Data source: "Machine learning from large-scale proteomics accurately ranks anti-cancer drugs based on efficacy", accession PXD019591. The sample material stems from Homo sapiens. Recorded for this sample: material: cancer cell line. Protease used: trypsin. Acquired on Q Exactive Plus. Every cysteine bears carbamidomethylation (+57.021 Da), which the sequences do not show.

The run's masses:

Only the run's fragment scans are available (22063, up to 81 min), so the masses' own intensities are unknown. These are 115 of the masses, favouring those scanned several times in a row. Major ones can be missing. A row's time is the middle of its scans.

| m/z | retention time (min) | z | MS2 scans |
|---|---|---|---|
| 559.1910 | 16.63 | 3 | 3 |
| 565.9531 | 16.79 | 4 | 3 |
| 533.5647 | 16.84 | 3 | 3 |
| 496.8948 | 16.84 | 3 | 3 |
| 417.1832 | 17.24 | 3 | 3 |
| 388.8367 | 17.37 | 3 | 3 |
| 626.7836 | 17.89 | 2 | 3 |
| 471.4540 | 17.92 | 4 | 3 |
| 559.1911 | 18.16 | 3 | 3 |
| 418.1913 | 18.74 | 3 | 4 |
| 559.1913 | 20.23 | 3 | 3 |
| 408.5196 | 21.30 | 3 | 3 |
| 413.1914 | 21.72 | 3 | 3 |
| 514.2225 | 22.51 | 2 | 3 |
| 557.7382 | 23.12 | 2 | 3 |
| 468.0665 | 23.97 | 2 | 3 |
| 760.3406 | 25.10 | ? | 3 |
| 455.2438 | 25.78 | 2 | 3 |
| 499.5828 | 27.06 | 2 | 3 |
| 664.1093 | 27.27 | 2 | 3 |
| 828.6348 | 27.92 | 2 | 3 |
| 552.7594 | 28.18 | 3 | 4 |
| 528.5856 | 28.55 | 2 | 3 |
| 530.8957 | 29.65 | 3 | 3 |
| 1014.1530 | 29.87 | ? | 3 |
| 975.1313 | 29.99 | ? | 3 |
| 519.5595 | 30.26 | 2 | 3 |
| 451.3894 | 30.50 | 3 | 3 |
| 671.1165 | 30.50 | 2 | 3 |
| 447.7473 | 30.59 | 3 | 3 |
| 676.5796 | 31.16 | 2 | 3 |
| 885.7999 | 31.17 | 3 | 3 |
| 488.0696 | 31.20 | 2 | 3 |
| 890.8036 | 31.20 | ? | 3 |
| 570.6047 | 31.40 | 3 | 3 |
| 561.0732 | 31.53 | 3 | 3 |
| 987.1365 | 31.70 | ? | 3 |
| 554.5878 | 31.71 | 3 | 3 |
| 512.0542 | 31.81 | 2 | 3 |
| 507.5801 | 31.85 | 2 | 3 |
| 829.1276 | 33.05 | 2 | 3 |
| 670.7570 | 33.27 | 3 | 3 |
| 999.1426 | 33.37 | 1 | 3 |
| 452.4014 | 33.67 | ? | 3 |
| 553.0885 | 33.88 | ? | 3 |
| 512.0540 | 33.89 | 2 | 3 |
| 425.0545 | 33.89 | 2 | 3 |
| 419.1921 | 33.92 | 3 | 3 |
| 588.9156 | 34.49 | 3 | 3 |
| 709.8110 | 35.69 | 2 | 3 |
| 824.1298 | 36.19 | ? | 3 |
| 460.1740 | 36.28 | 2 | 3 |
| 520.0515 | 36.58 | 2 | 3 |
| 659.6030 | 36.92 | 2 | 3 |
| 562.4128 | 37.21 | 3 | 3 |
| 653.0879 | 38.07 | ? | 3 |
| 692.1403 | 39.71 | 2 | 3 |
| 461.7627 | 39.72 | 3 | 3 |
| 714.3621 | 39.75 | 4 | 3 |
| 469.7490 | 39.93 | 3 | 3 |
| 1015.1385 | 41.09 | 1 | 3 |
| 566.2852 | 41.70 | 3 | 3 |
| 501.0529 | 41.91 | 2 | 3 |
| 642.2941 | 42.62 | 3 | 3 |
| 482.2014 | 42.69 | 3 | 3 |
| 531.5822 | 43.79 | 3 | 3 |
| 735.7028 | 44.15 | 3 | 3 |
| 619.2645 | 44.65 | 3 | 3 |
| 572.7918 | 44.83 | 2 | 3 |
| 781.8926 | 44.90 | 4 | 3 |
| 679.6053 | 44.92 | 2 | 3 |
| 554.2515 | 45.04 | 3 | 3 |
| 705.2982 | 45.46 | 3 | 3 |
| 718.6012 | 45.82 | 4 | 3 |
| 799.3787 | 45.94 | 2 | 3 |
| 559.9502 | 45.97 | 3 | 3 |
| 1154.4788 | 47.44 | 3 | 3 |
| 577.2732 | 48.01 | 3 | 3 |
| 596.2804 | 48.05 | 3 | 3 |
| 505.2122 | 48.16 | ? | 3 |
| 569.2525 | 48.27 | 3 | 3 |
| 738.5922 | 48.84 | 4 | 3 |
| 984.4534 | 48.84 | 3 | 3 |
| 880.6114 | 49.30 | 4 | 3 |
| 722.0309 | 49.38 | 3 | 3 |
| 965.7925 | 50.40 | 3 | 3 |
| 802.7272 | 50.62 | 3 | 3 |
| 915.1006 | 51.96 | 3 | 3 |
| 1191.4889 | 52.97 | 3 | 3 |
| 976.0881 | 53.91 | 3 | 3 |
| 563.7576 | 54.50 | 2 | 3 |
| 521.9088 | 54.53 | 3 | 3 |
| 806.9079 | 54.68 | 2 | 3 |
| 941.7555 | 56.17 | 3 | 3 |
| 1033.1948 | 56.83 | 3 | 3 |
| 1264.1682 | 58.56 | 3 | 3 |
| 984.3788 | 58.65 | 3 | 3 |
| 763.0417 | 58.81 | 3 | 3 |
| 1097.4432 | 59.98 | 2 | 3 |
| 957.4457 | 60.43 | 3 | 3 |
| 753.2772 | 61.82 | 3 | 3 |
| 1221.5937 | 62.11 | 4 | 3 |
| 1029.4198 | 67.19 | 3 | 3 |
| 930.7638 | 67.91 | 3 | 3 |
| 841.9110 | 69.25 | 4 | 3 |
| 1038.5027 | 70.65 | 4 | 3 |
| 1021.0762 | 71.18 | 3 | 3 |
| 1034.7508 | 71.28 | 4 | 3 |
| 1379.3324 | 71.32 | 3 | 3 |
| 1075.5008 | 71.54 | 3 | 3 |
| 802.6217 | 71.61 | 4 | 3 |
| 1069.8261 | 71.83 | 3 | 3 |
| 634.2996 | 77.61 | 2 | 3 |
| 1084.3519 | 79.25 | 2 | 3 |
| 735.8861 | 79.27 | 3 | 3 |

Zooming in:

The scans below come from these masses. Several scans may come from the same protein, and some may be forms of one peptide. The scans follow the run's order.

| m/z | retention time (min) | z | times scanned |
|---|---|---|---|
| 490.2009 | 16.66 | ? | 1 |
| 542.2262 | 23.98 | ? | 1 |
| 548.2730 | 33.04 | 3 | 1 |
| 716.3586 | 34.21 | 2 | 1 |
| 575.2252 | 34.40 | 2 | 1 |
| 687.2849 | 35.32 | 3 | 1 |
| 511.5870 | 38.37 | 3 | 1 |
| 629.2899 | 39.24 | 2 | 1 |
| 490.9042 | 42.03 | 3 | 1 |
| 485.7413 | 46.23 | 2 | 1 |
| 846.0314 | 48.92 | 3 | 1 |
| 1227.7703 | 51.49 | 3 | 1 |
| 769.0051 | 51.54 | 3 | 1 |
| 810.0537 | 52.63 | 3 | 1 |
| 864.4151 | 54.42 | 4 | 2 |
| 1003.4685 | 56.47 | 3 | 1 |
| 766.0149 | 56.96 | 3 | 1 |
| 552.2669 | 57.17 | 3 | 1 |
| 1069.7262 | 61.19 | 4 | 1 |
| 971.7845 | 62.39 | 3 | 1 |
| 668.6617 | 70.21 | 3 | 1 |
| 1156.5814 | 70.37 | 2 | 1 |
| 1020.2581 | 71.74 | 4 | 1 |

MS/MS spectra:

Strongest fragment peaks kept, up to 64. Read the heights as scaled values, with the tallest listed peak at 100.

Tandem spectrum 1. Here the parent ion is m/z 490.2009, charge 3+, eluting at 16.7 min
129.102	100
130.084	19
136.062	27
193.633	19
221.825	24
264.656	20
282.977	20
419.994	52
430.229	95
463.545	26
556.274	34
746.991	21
ID: KGSM(ox)SNGHGS(ph)PGEK, uncertain, 55%
Peaks accounted for:
129.102: y1-H2O
430.229: y4
556.274: y6-H3PO4
130.084: y1-NH3

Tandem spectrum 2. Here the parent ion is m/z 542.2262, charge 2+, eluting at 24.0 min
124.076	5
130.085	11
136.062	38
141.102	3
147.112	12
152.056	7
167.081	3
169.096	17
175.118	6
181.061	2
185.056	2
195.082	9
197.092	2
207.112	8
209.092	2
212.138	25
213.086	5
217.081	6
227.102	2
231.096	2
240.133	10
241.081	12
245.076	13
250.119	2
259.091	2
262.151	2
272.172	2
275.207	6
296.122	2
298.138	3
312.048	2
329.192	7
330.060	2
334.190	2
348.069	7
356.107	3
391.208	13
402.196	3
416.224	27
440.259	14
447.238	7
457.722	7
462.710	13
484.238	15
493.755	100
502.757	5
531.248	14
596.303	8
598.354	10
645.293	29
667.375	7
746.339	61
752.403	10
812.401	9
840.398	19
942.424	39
ID: AS(ph)VTNDSGPR, secure, 99%
Peaks accounted for:
746.339: y7
645.293: y6
416.224: y4
531.248: y5
240.133: b3-H3PO4
457.722: y9-H3PO4++
329.192: y3
175.118: y1
272.172: y2

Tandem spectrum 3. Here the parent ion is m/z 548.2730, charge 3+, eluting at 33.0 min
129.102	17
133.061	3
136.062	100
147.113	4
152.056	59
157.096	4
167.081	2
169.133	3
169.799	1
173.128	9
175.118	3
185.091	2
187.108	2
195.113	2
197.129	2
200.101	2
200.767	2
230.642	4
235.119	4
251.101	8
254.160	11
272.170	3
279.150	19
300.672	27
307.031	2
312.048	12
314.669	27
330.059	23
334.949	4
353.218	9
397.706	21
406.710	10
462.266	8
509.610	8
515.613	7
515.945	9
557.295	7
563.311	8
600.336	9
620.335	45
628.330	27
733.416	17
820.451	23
ID: PRPHS(ph)APSLGTSSLR, secure, 99%
Peaks accounted for:
620.335: y6
314.669: b6-H3PO4++
628.330: b6-H3PO4
820.451: y8
279.150: b5-H3PO4++
733.416: y7
254.160: b2
406.710: b8-H3PO4++
515.945: precursor-H3PO4+++ M+1
563.311: y5
462.266: y4
515.613: precursor-H3PO4+++
557.295: b5-H3PO4
175.118: y1

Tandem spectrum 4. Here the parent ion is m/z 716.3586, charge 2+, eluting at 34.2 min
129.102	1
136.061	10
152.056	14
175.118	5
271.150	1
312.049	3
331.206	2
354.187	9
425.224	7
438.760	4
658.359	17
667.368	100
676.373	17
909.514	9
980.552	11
ID: RNT(ph)APSPGPSVIR, probable, 90%
Peaks accounted for:
667.368: precursor-H3PO4++
980.552: y10
354.187: b3-H3PO4
909.514: y9
425.224: b4-H3PO4
175.118: y1
271.150: b2

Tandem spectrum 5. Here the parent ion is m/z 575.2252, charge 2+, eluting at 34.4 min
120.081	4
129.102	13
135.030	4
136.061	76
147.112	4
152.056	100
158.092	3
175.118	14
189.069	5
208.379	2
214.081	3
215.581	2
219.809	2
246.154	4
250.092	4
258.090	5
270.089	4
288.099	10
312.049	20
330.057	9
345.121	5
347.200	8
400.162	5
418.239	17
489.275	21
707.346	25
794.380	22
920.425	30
ID: MGS(ph)SMSAATAR, probable, 95%
Peaks accounted for:
920.425: y10-H3PO4
707.346: y7
794.380: y8
489.275: y5
418.239: y4
175.118: y1
347.200: y3
189.069: b2
258.090: b3-H3PO4
345.121: b4-H3PO4
246.154: y2
158.092: y1-NH3

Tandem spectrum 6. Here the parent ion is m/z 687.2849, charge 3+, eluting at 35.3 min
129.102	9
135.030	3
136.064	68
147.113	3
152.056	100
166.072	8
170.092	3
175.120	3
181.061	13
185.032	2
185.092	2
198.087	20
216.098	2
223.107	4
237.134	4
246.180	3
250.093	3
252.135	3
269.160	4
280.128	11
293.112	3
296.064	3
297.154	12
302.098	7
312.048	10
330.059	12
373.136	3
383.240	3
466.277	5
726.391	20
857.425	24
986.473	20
ID: not identified

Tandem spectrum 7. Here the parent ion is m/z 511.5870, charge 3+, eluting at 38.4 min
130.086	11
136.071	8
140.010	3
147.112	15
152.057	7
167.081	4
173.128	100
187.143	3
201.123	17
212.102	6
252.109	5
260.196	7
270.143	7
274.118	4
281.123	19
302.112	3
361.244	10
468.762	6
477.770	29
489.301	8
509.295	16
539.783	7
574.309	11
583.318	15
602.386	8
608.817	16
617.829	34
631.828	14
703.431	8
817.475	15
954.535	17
ID: SLS(ph)PNHNTLQTLK, secure, 99%
Peaks accounted for:
173.128: a2
617.829: y11-H3PO4++
477.770: y8++
201.123: b2
954.535: y8
817.475: y7
147.112: y1
583.318: y10++
130.086: y1-NH3
574.309: y10-H2O++
361.244: y3
602.386: y5
489.301: y4
703.431: y6
260.196: y2
270.143: b3-H3PO4
212.102: internal-PN
468.762: y8-H2O++
252.109: internal-NH

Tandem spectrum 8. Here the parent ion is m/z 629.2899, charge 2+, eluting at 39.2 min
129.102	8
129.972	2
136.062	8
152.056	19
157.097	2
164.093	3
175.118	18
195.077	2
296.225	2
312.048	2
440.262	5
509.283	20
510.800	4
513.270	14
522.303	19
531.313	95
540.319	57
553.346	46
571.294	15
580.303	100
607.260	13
ID: not identified

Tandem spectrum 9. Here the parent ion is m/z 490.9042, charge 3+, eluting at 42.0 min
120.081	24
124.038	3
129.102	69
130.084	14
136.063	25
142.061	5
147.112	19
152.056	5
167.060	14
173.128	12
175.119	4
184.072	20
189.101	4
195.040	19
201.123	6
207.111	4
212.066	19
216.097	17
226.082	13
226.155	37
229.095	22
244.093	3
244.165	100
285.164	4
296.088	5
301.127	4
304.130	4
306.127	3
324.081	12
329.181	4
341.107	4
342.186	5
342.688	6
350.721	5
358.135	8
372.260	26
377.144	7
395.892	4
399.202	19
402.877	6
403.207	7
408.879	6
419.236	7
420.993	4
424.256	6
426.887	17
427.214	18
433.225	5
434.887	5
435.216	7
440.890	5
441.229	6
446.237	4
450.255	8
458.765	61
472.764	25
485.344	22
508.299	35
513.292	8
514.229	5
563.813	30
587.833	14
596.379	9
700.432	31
ID: NNEVS(ph)FSQIKPK, secure, 99%
Peaks accounted for:
244.165: y2
129.102: y1-H2O
458.765: y8-H3PO4++
226.155: y2-H2O
508.299: y9-H3PO4++
700.432: y6
372.260: y3
120.081: imm(F)
229.095: b2
485.344: y4
147.112: y1
212.066: b2-NH3
216.097: internal-SQ
130.084: y1-NH3
226.082: internal-NE-H2O
596.379: y5-NH3
358.135: b3
424.256: y7++
350.721: y6++
341.107: b3-NH3
329.181: internal-SQI
244.093: internal-NE

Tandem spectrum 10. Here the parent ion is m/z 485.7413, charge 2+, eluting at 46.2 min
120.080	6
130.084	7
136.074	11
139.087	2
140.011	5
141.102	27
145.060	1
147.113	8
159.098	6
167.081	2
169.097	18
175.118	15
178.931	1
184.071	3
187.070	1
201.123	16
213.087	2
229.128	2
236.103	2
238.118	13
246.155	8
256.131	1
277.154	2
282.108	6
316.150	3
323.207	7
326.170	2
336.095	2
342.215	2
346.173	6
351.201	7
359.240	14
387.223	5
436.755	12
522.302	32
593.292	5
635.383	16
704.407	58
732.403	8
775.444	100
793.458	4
ID: PAS(ph)LYLAR, secure, 99%
Peaks accounted for:
775.444: y7-H3PO4
704.407: y6-H3PO4
522.302: y4
141.102: a2
169.097: b2
635.383: y5
175.118: y1
359.240: y3
238.118: b3-H3PO4
436.755: precursor-H3PO4++
136.074: imm(Y)
246.155: y2
351.201: b4-H3PO4
342.215: y3-NH3
336.095: b3
229.128: y2-NH3
277.154: internal-LY

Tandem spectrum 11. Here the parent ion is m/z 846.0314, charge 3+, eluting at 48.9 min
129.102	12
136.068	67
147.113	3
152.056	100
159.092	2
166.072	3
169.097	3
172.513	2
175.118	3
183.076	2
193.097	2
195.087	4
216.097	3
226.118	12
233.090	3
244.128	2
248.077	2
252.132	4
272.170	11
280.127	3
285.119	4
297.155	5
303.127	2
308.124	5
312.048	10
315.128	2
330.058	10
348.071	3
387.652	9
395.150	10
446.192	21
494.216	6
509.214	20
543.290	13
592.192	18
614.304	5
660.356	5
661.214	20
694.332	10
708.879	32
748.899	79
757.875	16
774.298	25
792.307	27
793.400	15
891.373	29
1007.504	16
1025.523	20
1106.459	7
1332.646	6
ID: HGS(ph)MVSLVSGASGYSATSTSS(ph)FKK, outside chance, 20% / HGS(ph)MVSLVSGASGYSATSTS(ph)SFKK, outside chance, 20% / HGS(ph)MVSLVSGASGYSATS(ph)TSSFKK, outside chance, 20% / HGS(ph)MVSLVSGASGYSATST(ph)SSFKK, outside chance, 10%
The doubt is over which residue is modified.
Peaks accounted for (best match):
891.373: b8
792.307: b7
774.298: b7-H2O
446.192: b8++
661.214: b6-H2O
1025.523: y10-H3PO4
509.214: b10-H2O++
592.192: b5
793.400: b8-H3PO4
226.118: internal-VSG-H2O
129.102: y1-H2O
694.332: b7-H3PO4
395.150: b4-H3PO4
387.652: b7-H2O++
1106.459: b11
1332.646: y13-H3PO4
494.216: b5-H3PO4
308.124: internal-SGY
195.087: b2
216.097: internal-SGA
147.113: y1
303.127: internal-SGAS
244.128: internal-VSG

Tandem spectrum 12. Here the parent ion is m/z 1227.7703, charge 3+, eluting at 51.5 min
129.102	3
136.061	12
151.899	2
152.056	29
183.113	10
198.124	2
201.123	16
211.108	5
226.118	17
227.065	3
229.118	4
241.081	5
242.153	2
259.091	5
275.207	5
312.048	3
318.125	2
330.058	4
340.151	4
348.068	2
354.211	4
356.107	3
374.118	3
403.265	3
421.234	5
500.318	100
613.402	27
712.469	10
ID: EVEEDS(ph)EDEEMSEDEEDDS(ph)S(ph)GEEVVIPQKK, outside chance, 15% / EVEEDS(ph)EDEEMS(ph)EDEEDDSS(ph)GEEVVIPQKK, outside chance, 15% / EVEEDS(ph)EDEEMS(ph)EDEEDDS(ph)SGEEVVIPQKK, outside chance, 15% / EVEEDSEDEEMS(ph)EDEEDDS(ph)S(ph)GEEVVIPQKK, outside chance, 10%
The doubt is over which residue is modified.
Peaks accounted for (best match):
500.318: y4
613.402: y5
226.118: internal-PQ
201.123: a2
712.469: y6
275.207: y2
211.108: b2-H2O
259.091: internal-EE
241.081: internal-EE-H2O
229.118: b2
354.211: internal-PQK
340.151: b3-H2O
403.265: y3
356.107: internal-EED-H2O
129.102: y1-H2O
374.118: internal-EED
198.124: internal-PQ-CO

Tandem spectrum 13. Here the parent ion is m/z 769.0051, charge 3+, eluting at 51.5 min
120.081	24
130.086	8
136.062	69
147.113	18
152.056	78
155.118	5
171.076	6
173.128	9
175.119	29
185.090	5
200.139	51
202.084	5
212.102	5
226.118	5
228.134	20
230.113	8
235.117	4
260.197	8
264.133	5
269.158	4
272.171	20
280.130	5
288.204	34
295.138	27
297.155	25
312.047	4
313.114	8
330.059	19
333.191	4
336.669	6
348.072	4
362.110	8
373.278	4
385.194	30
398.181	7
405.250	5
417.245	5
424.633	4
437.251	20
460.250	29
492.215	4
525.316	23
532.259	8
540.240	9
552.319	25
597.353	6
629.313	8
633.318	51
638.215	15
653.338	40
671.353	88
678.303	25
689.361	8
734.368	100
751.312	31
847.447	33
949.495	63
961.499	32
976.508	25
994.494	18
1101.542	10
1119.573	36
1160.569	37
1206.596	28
ID: NIS(ph)QDMTQTSGTNLTSEELR, probable, 95%
Peaks accounted for:
734.368: y6
200.139: a2
633.318: y5
1119.573: y10
288.204: y2
847.447: y7
961.499: y8
175.119: y1
1206.596: y11
297.155: b3-H3PO4
228.134: b2
638.215: b5
1101.542: y10-H2O
540.240: b5-H3PO4
417.245: y3

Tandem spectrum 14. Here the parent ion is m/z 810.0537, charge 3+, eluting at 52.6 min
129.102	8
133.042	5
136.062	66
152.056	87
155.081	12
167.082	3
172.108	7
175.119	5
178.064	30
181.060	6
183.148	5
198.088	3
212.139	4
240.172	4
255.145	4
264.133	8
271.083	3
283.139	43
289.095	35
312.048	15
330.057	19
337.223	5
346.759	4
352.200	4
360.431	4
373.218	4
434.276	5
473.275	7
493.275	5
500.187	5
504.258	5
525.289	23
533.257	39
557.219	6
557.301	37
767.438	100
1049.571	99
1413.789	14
ID: CQPGGGPPS(ph)PPPGIPGQPLPSPTR, probable, 90%
Peaks accounted for:
767.438: y7
1049.571: y10
283.139: internal-QPG
557.301: y5
289.095: b2
525.289: y10++
1413.789: y14
155.081: internal-PG
557.219: b6
500.187: b5
493.275: internal-PGQPL
133.042: a1
175.119: y1
373.218: y3
271.083: b2-H2O

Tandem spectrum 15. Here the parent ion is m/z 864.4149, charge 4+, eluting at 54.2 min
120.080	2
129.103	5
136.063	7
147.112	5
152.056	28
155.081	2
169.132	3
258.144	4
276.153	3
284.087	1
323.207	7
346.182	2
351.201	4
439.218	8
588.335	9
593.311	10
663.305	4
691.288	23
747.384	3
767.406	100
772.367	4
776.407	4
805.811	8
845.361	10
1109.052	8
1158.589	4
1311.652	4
ID: RAS(ph)AGPAPGPVVTAEGLHPSLPS(ph)PTGNSTPLGSSK, uncertain, 45% / RAS(ph)AGPAPGPVVTAEGLHPSLPSPT(ph)GNSTPLGSSK, outside chance, 5%
The doubt is over which residue is modified.
Peaks accounted for (best match):
691.288: b7
593.311: b7-H3PO4
845.361: b9
588.335: y6
1109.052: y23-H3PO4++
129.103: y1-H2O
147.112: y1
351.201: internal-PGPV
1311.652: y14-H3PO4
258.144: internal-LGS
1158.589: y24-H3PO4++
776.407: y8
772.367: y23+++
747.384: b9-H3PO4

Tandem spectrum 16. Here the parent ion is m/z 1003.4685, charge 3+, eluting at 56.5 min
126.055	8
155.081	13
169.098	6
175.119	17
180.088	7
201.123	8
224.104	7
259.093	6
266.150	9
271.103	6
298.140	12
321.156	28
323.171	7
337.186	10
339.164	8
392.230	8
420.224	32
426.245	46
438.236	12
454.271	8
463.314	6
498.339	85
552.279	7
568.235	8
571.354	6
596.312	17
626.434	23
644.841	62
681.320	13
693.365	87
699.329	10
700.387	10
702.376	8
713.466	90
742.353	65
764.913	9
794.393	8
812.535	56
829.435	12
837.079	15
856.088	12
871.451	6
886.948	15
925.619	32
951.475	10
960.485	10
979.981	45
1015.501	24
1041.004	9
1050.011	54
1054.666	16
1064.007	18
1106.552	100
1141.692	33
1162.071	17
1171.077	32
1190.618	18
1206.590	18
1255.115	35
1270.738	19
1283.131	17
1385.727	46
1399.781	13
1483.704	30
ID: LSGSGPAELS(ph)AGEDEEEESELVSKPLLR, secure, 99%
Peaks accounted for:
1106.552: y20-H3PO4++
713.466: y6
498.339: y4
812.535: y7
1050.011: y19-H3PO4++
979.981: y17++
1255.115: y23-H3PO4++
1141.692: y10
1171.077: y21-H3PO4++
925.619: y8
1015.501: y18++
626.434: y5
1270.738: y11
1206.590: y22-H3PO4++
175.119: y1
1054.666: y9
886.948: y15++
1399.781: y12
681.320: b8-H2O
155.081: internal-GP
829.435: y14++
298.140: internal-PAE
951.475: y16++
699.329: b8
700.387: y12++
764.913: y13++
201.123: b2
552.279: b7-H2O
571.354: y10++
259.093: internal-EE
463.314: y8++
169.098: internal-PA

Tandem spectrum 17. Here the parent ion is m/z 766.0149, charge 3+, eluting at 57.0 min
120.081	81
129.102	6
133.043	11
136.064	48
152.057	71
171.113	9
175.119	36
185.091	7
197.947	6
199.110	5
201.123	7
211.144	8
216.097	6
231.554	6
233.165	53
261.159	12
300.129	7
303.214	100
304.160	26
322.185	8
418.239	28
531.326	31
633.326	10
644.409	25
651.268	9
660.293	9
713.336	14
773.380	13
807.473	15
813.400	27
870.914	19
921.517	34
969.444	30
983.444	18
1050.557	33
ID: IFS(ph)QDSLCSQENYIIDKR, secure, 98%
Peaks accounted for:
303.214: y2
120.081: imm(F)
233.165: a2
175.119: y1
921.517: y7
1050.557: y8
531.326: y4
418.239: y3
813.400: y13++
644.409: y5
870.914: y14++
807.473: y6
713.336: y11++
773.380: b7-H3PO4
261.159: b2
133.043: imm(C(cam))
633.326: y10++
660.293: b6-H3PO4
201.123: internal-SL
216.097: internal-SQ

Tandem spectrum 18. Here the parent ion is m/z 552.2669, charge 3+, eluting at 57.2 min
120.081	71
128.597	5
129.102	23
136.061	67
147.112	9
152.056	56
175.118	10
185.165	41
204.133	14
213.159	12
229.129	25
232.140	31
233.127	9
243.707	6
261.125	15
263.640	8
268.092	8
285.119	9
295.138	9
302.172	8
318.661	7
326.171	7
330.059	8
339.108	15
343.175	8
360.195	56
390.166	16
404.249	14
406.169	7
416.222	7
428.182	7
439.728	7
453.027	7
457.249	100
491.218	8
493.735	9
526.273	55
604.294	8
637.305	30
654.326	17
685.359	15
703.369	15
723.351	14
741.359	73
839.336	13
ID: LVM(ox)LETLSQS(ph)PQGR, secure, 99%
Peaks accounted for:
457.249: y4
741.359: y7-H3PO4
360.195: b3
526.273: y5-H3PO4
185.165: a2
232.140: y2
229.129: y4++
654.326: y6-H3PO4
390.166: internal-M(ox)LE
261.125: internal-M(ox)L
685.359: b6-H2O
703.369: b6
839.336: y7
213.159: b2
175.118: y1
263.640: y5-H3PO4++
343.175: y3-NH3
302.172: internal-TLS
491.218: internal-M(ox)LET

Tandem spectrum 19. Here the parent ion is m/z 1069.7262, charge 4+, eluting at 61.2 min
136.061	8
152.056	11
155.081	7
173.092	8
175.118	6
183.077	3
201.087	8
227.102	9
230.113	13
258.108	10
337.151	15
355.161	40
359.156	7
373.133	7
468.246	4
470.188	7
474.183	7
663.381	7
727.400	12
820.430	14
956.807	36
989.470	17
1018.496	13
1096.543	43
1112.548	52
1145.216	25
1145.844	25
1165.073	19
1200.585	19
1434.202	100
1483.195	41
ID: T(ph)SGSSSQRDVFGNGISNDEEIVKFTGSDSWSIFGENWR, outside chance, 35% / AEADTFMFEGHDTTSSGISWM(ox)LFNLAKYPEYQEKCR, outside chance, 5%
The fragments do not clearly separate these candidates.
Peaks accounted for (best match):
175.118: y1

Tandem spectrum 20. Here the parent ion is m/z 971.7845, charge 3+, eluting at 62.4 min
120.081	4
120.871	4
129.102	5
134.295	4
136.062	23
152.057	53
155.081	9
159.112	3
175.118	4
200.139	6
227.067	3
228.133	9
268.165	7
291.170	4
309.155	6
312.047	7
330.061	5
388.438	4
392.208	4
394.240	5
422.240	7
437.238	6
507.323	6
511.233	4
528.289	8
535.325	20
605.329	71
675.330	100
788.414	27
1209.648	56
ID: QS(ph)PPLEVSDGEADGLEPGPGLLPGETGSK, uncertain, 50% / QSPPLEVS(ph)DGEADGLEPGPGLLPGETGSK, outside chance, 10%
The doubt is over which residue is modified.
Peaks accounted for (best match):
675.330: y7
605.329: y13++
1209.648: y13
788.414: y8
535.325: internal-PGPGLL
155.081: internal-PG
528.289: y11++
422.240: internal-PGPGL
268.165: internal-PGL
437.238: internal-PPLE
309.155: internal-PGPG
129.102: y1-H2O
392.208: y4
291.170: y3

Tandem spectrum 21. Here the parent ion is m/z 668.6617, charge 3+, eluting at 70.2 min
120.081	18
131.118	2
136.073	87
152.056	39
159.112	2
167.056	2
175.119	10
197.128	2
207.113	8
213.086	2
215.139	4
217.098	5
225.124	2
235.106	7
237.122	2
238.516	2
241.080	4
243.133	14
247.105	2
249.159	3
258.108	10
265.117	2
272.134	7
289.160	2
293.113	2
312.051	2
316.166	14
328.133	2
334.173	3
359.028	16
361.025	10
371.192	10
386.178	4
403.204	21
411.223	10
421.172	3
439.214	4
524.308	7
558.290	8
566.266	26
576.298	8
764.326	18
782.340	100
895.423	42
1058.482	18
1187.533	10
ID: FSVLELQEYLDTYNNR, secure, 99%
Peaks accounted for:
782.340: y6
136.073: imm(Y)
895.423: y7
566.266: y4
403.204: y3
1058.482: y8
764.326: y6-H2O
120.081: imm(F)
316.166: b3-H2O
243.133: internal-LE
371.192: internal-ELQ
258.108: internal-QE
175.119: y1
1187.533: y9
558.290: b5-H2O
576.298: b5
207.113: a2
235.106: b2
272.134: y2-NH3
217.098: b2-H2O
386.178: y3-NH3
439.214: y7-H2O++
215.139: internal-LE-CO
334.173: b3
421.172: internal-QEY
293.113: internal-EY
289.160: y2
265.117: internal-TY
247.105: internal-TY-H2O
225.124: internal-LE-H2O
237.122: internal-TY-CO

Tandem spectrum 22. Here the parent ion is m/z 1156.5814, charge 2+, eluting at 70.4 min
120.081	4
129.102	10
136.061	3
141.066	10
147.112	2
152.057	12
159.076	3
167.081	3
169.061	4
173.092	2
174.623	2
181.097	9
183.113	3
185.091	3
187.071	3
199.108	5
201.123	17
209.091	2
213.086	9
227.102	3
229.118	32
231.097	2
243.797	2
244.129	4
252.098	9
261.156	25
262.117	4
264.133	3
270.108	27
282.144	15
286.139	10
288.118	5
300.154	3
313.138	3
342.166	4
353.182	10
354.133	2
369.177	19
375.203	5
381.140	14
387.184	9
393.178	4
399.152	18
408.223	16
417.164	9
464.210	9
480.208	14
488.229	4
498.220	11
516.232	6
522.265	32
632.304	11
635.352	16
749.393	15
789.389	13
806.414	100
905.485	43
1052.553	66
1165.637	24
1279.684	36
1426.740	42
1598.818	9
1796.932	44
ID: VEGTEPTTAFNLFVGNLNFNK, secure, 99%
Peaks accounted for:
806.414: y7
1052.553: y9
1796.932: y16
905.485: y8
1426.740: y12
1279.684: y11
229.118: b2
522.265: y4
270.108: internal-EGT-H2O
261.156: y2
1165.637: y10
369.177: b4-H2O
201.123: a2
408.223: y3
635.352: y5
282.144: internal-PTT-H2O
749.393: y6
789.389: y7-NH3
498.220: b5-H2O
632.304: internal-PTTAFN
129.102: y1-H2O
141.066: internal-GT-H2O
286.139: b3
181.097: internal-PT-H2O
1598.818: y14
417.164: internal-EGTE
387.184: b4
213.086: internal-TE-H2O
516.232: b5
375.203: internal-FNL
288.118: internal-EGT
199.108: internal-PT
262.117: internal-FN
120.081: imm(F)
169.061: internal-EG-H2O
244.129: y2-NH3
159.076: internal-GT
227.102: internal-EP
187.071: internal-EG
300.154: internal-PTT
231.097: internal-TE
209.091: internal-EP-H2O
147.112: y1
173.092: internal-TA

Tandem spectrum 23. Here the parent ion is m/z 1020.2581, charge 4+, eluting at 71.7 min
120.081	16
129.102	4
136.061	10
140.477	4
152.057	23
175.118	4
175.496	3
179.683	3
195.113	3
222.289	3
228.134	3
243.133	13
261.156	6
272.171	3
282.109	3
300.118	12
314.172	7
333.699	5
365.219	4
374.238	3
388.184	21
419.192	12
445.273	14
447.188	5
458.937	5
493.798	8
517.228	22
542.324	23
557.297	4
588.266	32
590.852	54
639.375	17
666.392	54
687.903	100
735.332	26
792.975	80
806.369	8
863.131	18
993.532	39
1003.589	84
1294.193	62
ID: (pyro)-QYLEAFATATASGVPNGEDS(ph)PPQVPLPPPPPPPPRPVAR, probable, 85%
Peaks accounted for:
687.903: y13++
1003.589: y19++
792.975: y15++
1294.193: y25-H3PO4++
590.852: y11++
588.266: b5
735.332: b6
542.324: y10++
517.228: b4
388.184: b3
639.375: y12++
120.081: imm(F)
445.273: y8++
243.133: internal-LE
419.192: internal-EAFA
806.369: b7
493.798: y9++
314.172: internal-LEA
458.937: y13+++
175.118: y1
228.134: internal-QV
195.113: internal-PP

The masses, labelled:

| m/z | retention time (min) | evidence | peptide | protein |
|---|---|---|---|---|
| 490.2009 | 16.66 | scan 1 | KGSM(ox)SNGHGS(ph)PGEK (uncertain) | NAB2, if the peptide is right |
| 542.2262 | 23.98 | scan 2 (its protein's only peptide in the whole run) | AS(ph)VTNDSGPR | ELP4 (rests on one peptide) |
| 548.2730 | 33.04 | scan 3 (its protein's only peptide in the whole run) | PRPHS(ph)APSLGTSSLR | MIIP (rests on one peptide) |
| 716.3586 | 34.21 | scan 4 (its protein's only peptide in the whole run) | RNT(ph)APSPGPSVIR | PLEKHG2 (rests on one peptide) |
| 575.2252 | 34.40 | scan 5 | MGS(ph)SMSAATAR | STK32C |
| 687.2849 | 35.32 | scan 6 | not assigned | - |
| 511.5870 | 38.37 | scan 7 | SLS(ph)PNHNTLQTLK | MYCBP2 |
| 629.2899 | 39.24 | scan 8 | not assigned | - |
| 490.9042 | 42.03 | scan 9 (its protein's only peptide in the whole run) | NNEVS(ph)FSQIKPK | PTPRJ (rests on one peptide) |
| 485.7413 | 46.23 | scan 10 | PAS(ph)LYLAR | DOCK6 |
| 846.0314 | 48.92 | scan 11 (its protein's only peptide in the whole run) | HGS(ph)MVSLVSGASGYSATSTSS(ph)FKK (only a guess) | CERT1, if the peptide is right (rests on one peptide) |
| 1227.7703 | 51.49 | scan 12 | EVEEDS(ph)EDEEMSEDEEDDS(ph)S(ph)GEEVVIPQKK (only a guess) | NCL, if the peptide is right |
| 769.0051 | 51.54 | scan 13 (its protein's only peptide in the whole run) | NIS(ph)QDMTQTSGTNLTSEELR | ATXN3 (rests on one peptide) |
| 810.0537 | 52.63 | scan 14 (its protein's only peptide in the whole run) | CQPGGGPPS(ph)PPPGIPGQPLPSPTR | SEMA4C (rests on one peptide) |
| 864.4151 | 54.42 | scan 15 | RAS(ph)AGPAPGPVVTAEGLHPSLPS(ph)PTGNSTPLGSSK (only a guess) | TBC1D10B, if the peptide is right |
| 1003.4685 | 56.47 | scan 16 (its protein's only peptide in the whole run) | LSGSGPAELS(ph)AGEDEEEESELVSKPLLR | ARHGAP9 (rests on one peptide) |
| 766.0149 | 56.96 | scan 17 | IFS(ph)QDSLCSQENYIIDKR | R3HDM1 |
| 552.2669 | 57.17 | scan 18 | LVM(ox)LETLSQS(ph)PQGR | PCBP1 |
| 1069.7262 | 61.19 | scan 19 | T(ph)SGSSSQRDVFGNGISNDEEIVKFTGSDSWSIFGENWR (only a guess) | - |
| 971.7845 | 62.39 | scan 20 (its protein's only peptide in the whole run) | QS(ph)PPLEVSDGEADGLEPGPGLLPGETGSK (only a guess) | SPI1, if the peptide is right (rests on one peptide) |
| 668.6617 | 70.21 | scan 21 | FSVLELQEYLDTYNNR | FRY |
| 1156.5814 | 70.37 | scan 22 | VEGTEPTTAFNLFVGNLNFNK | NCL |
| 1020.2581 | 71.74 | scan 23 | (pyro)-QYLEAFATATASGVPNGEDS(ph)PPQVPLPPPPPPPPRPVAR | ZBTB7B |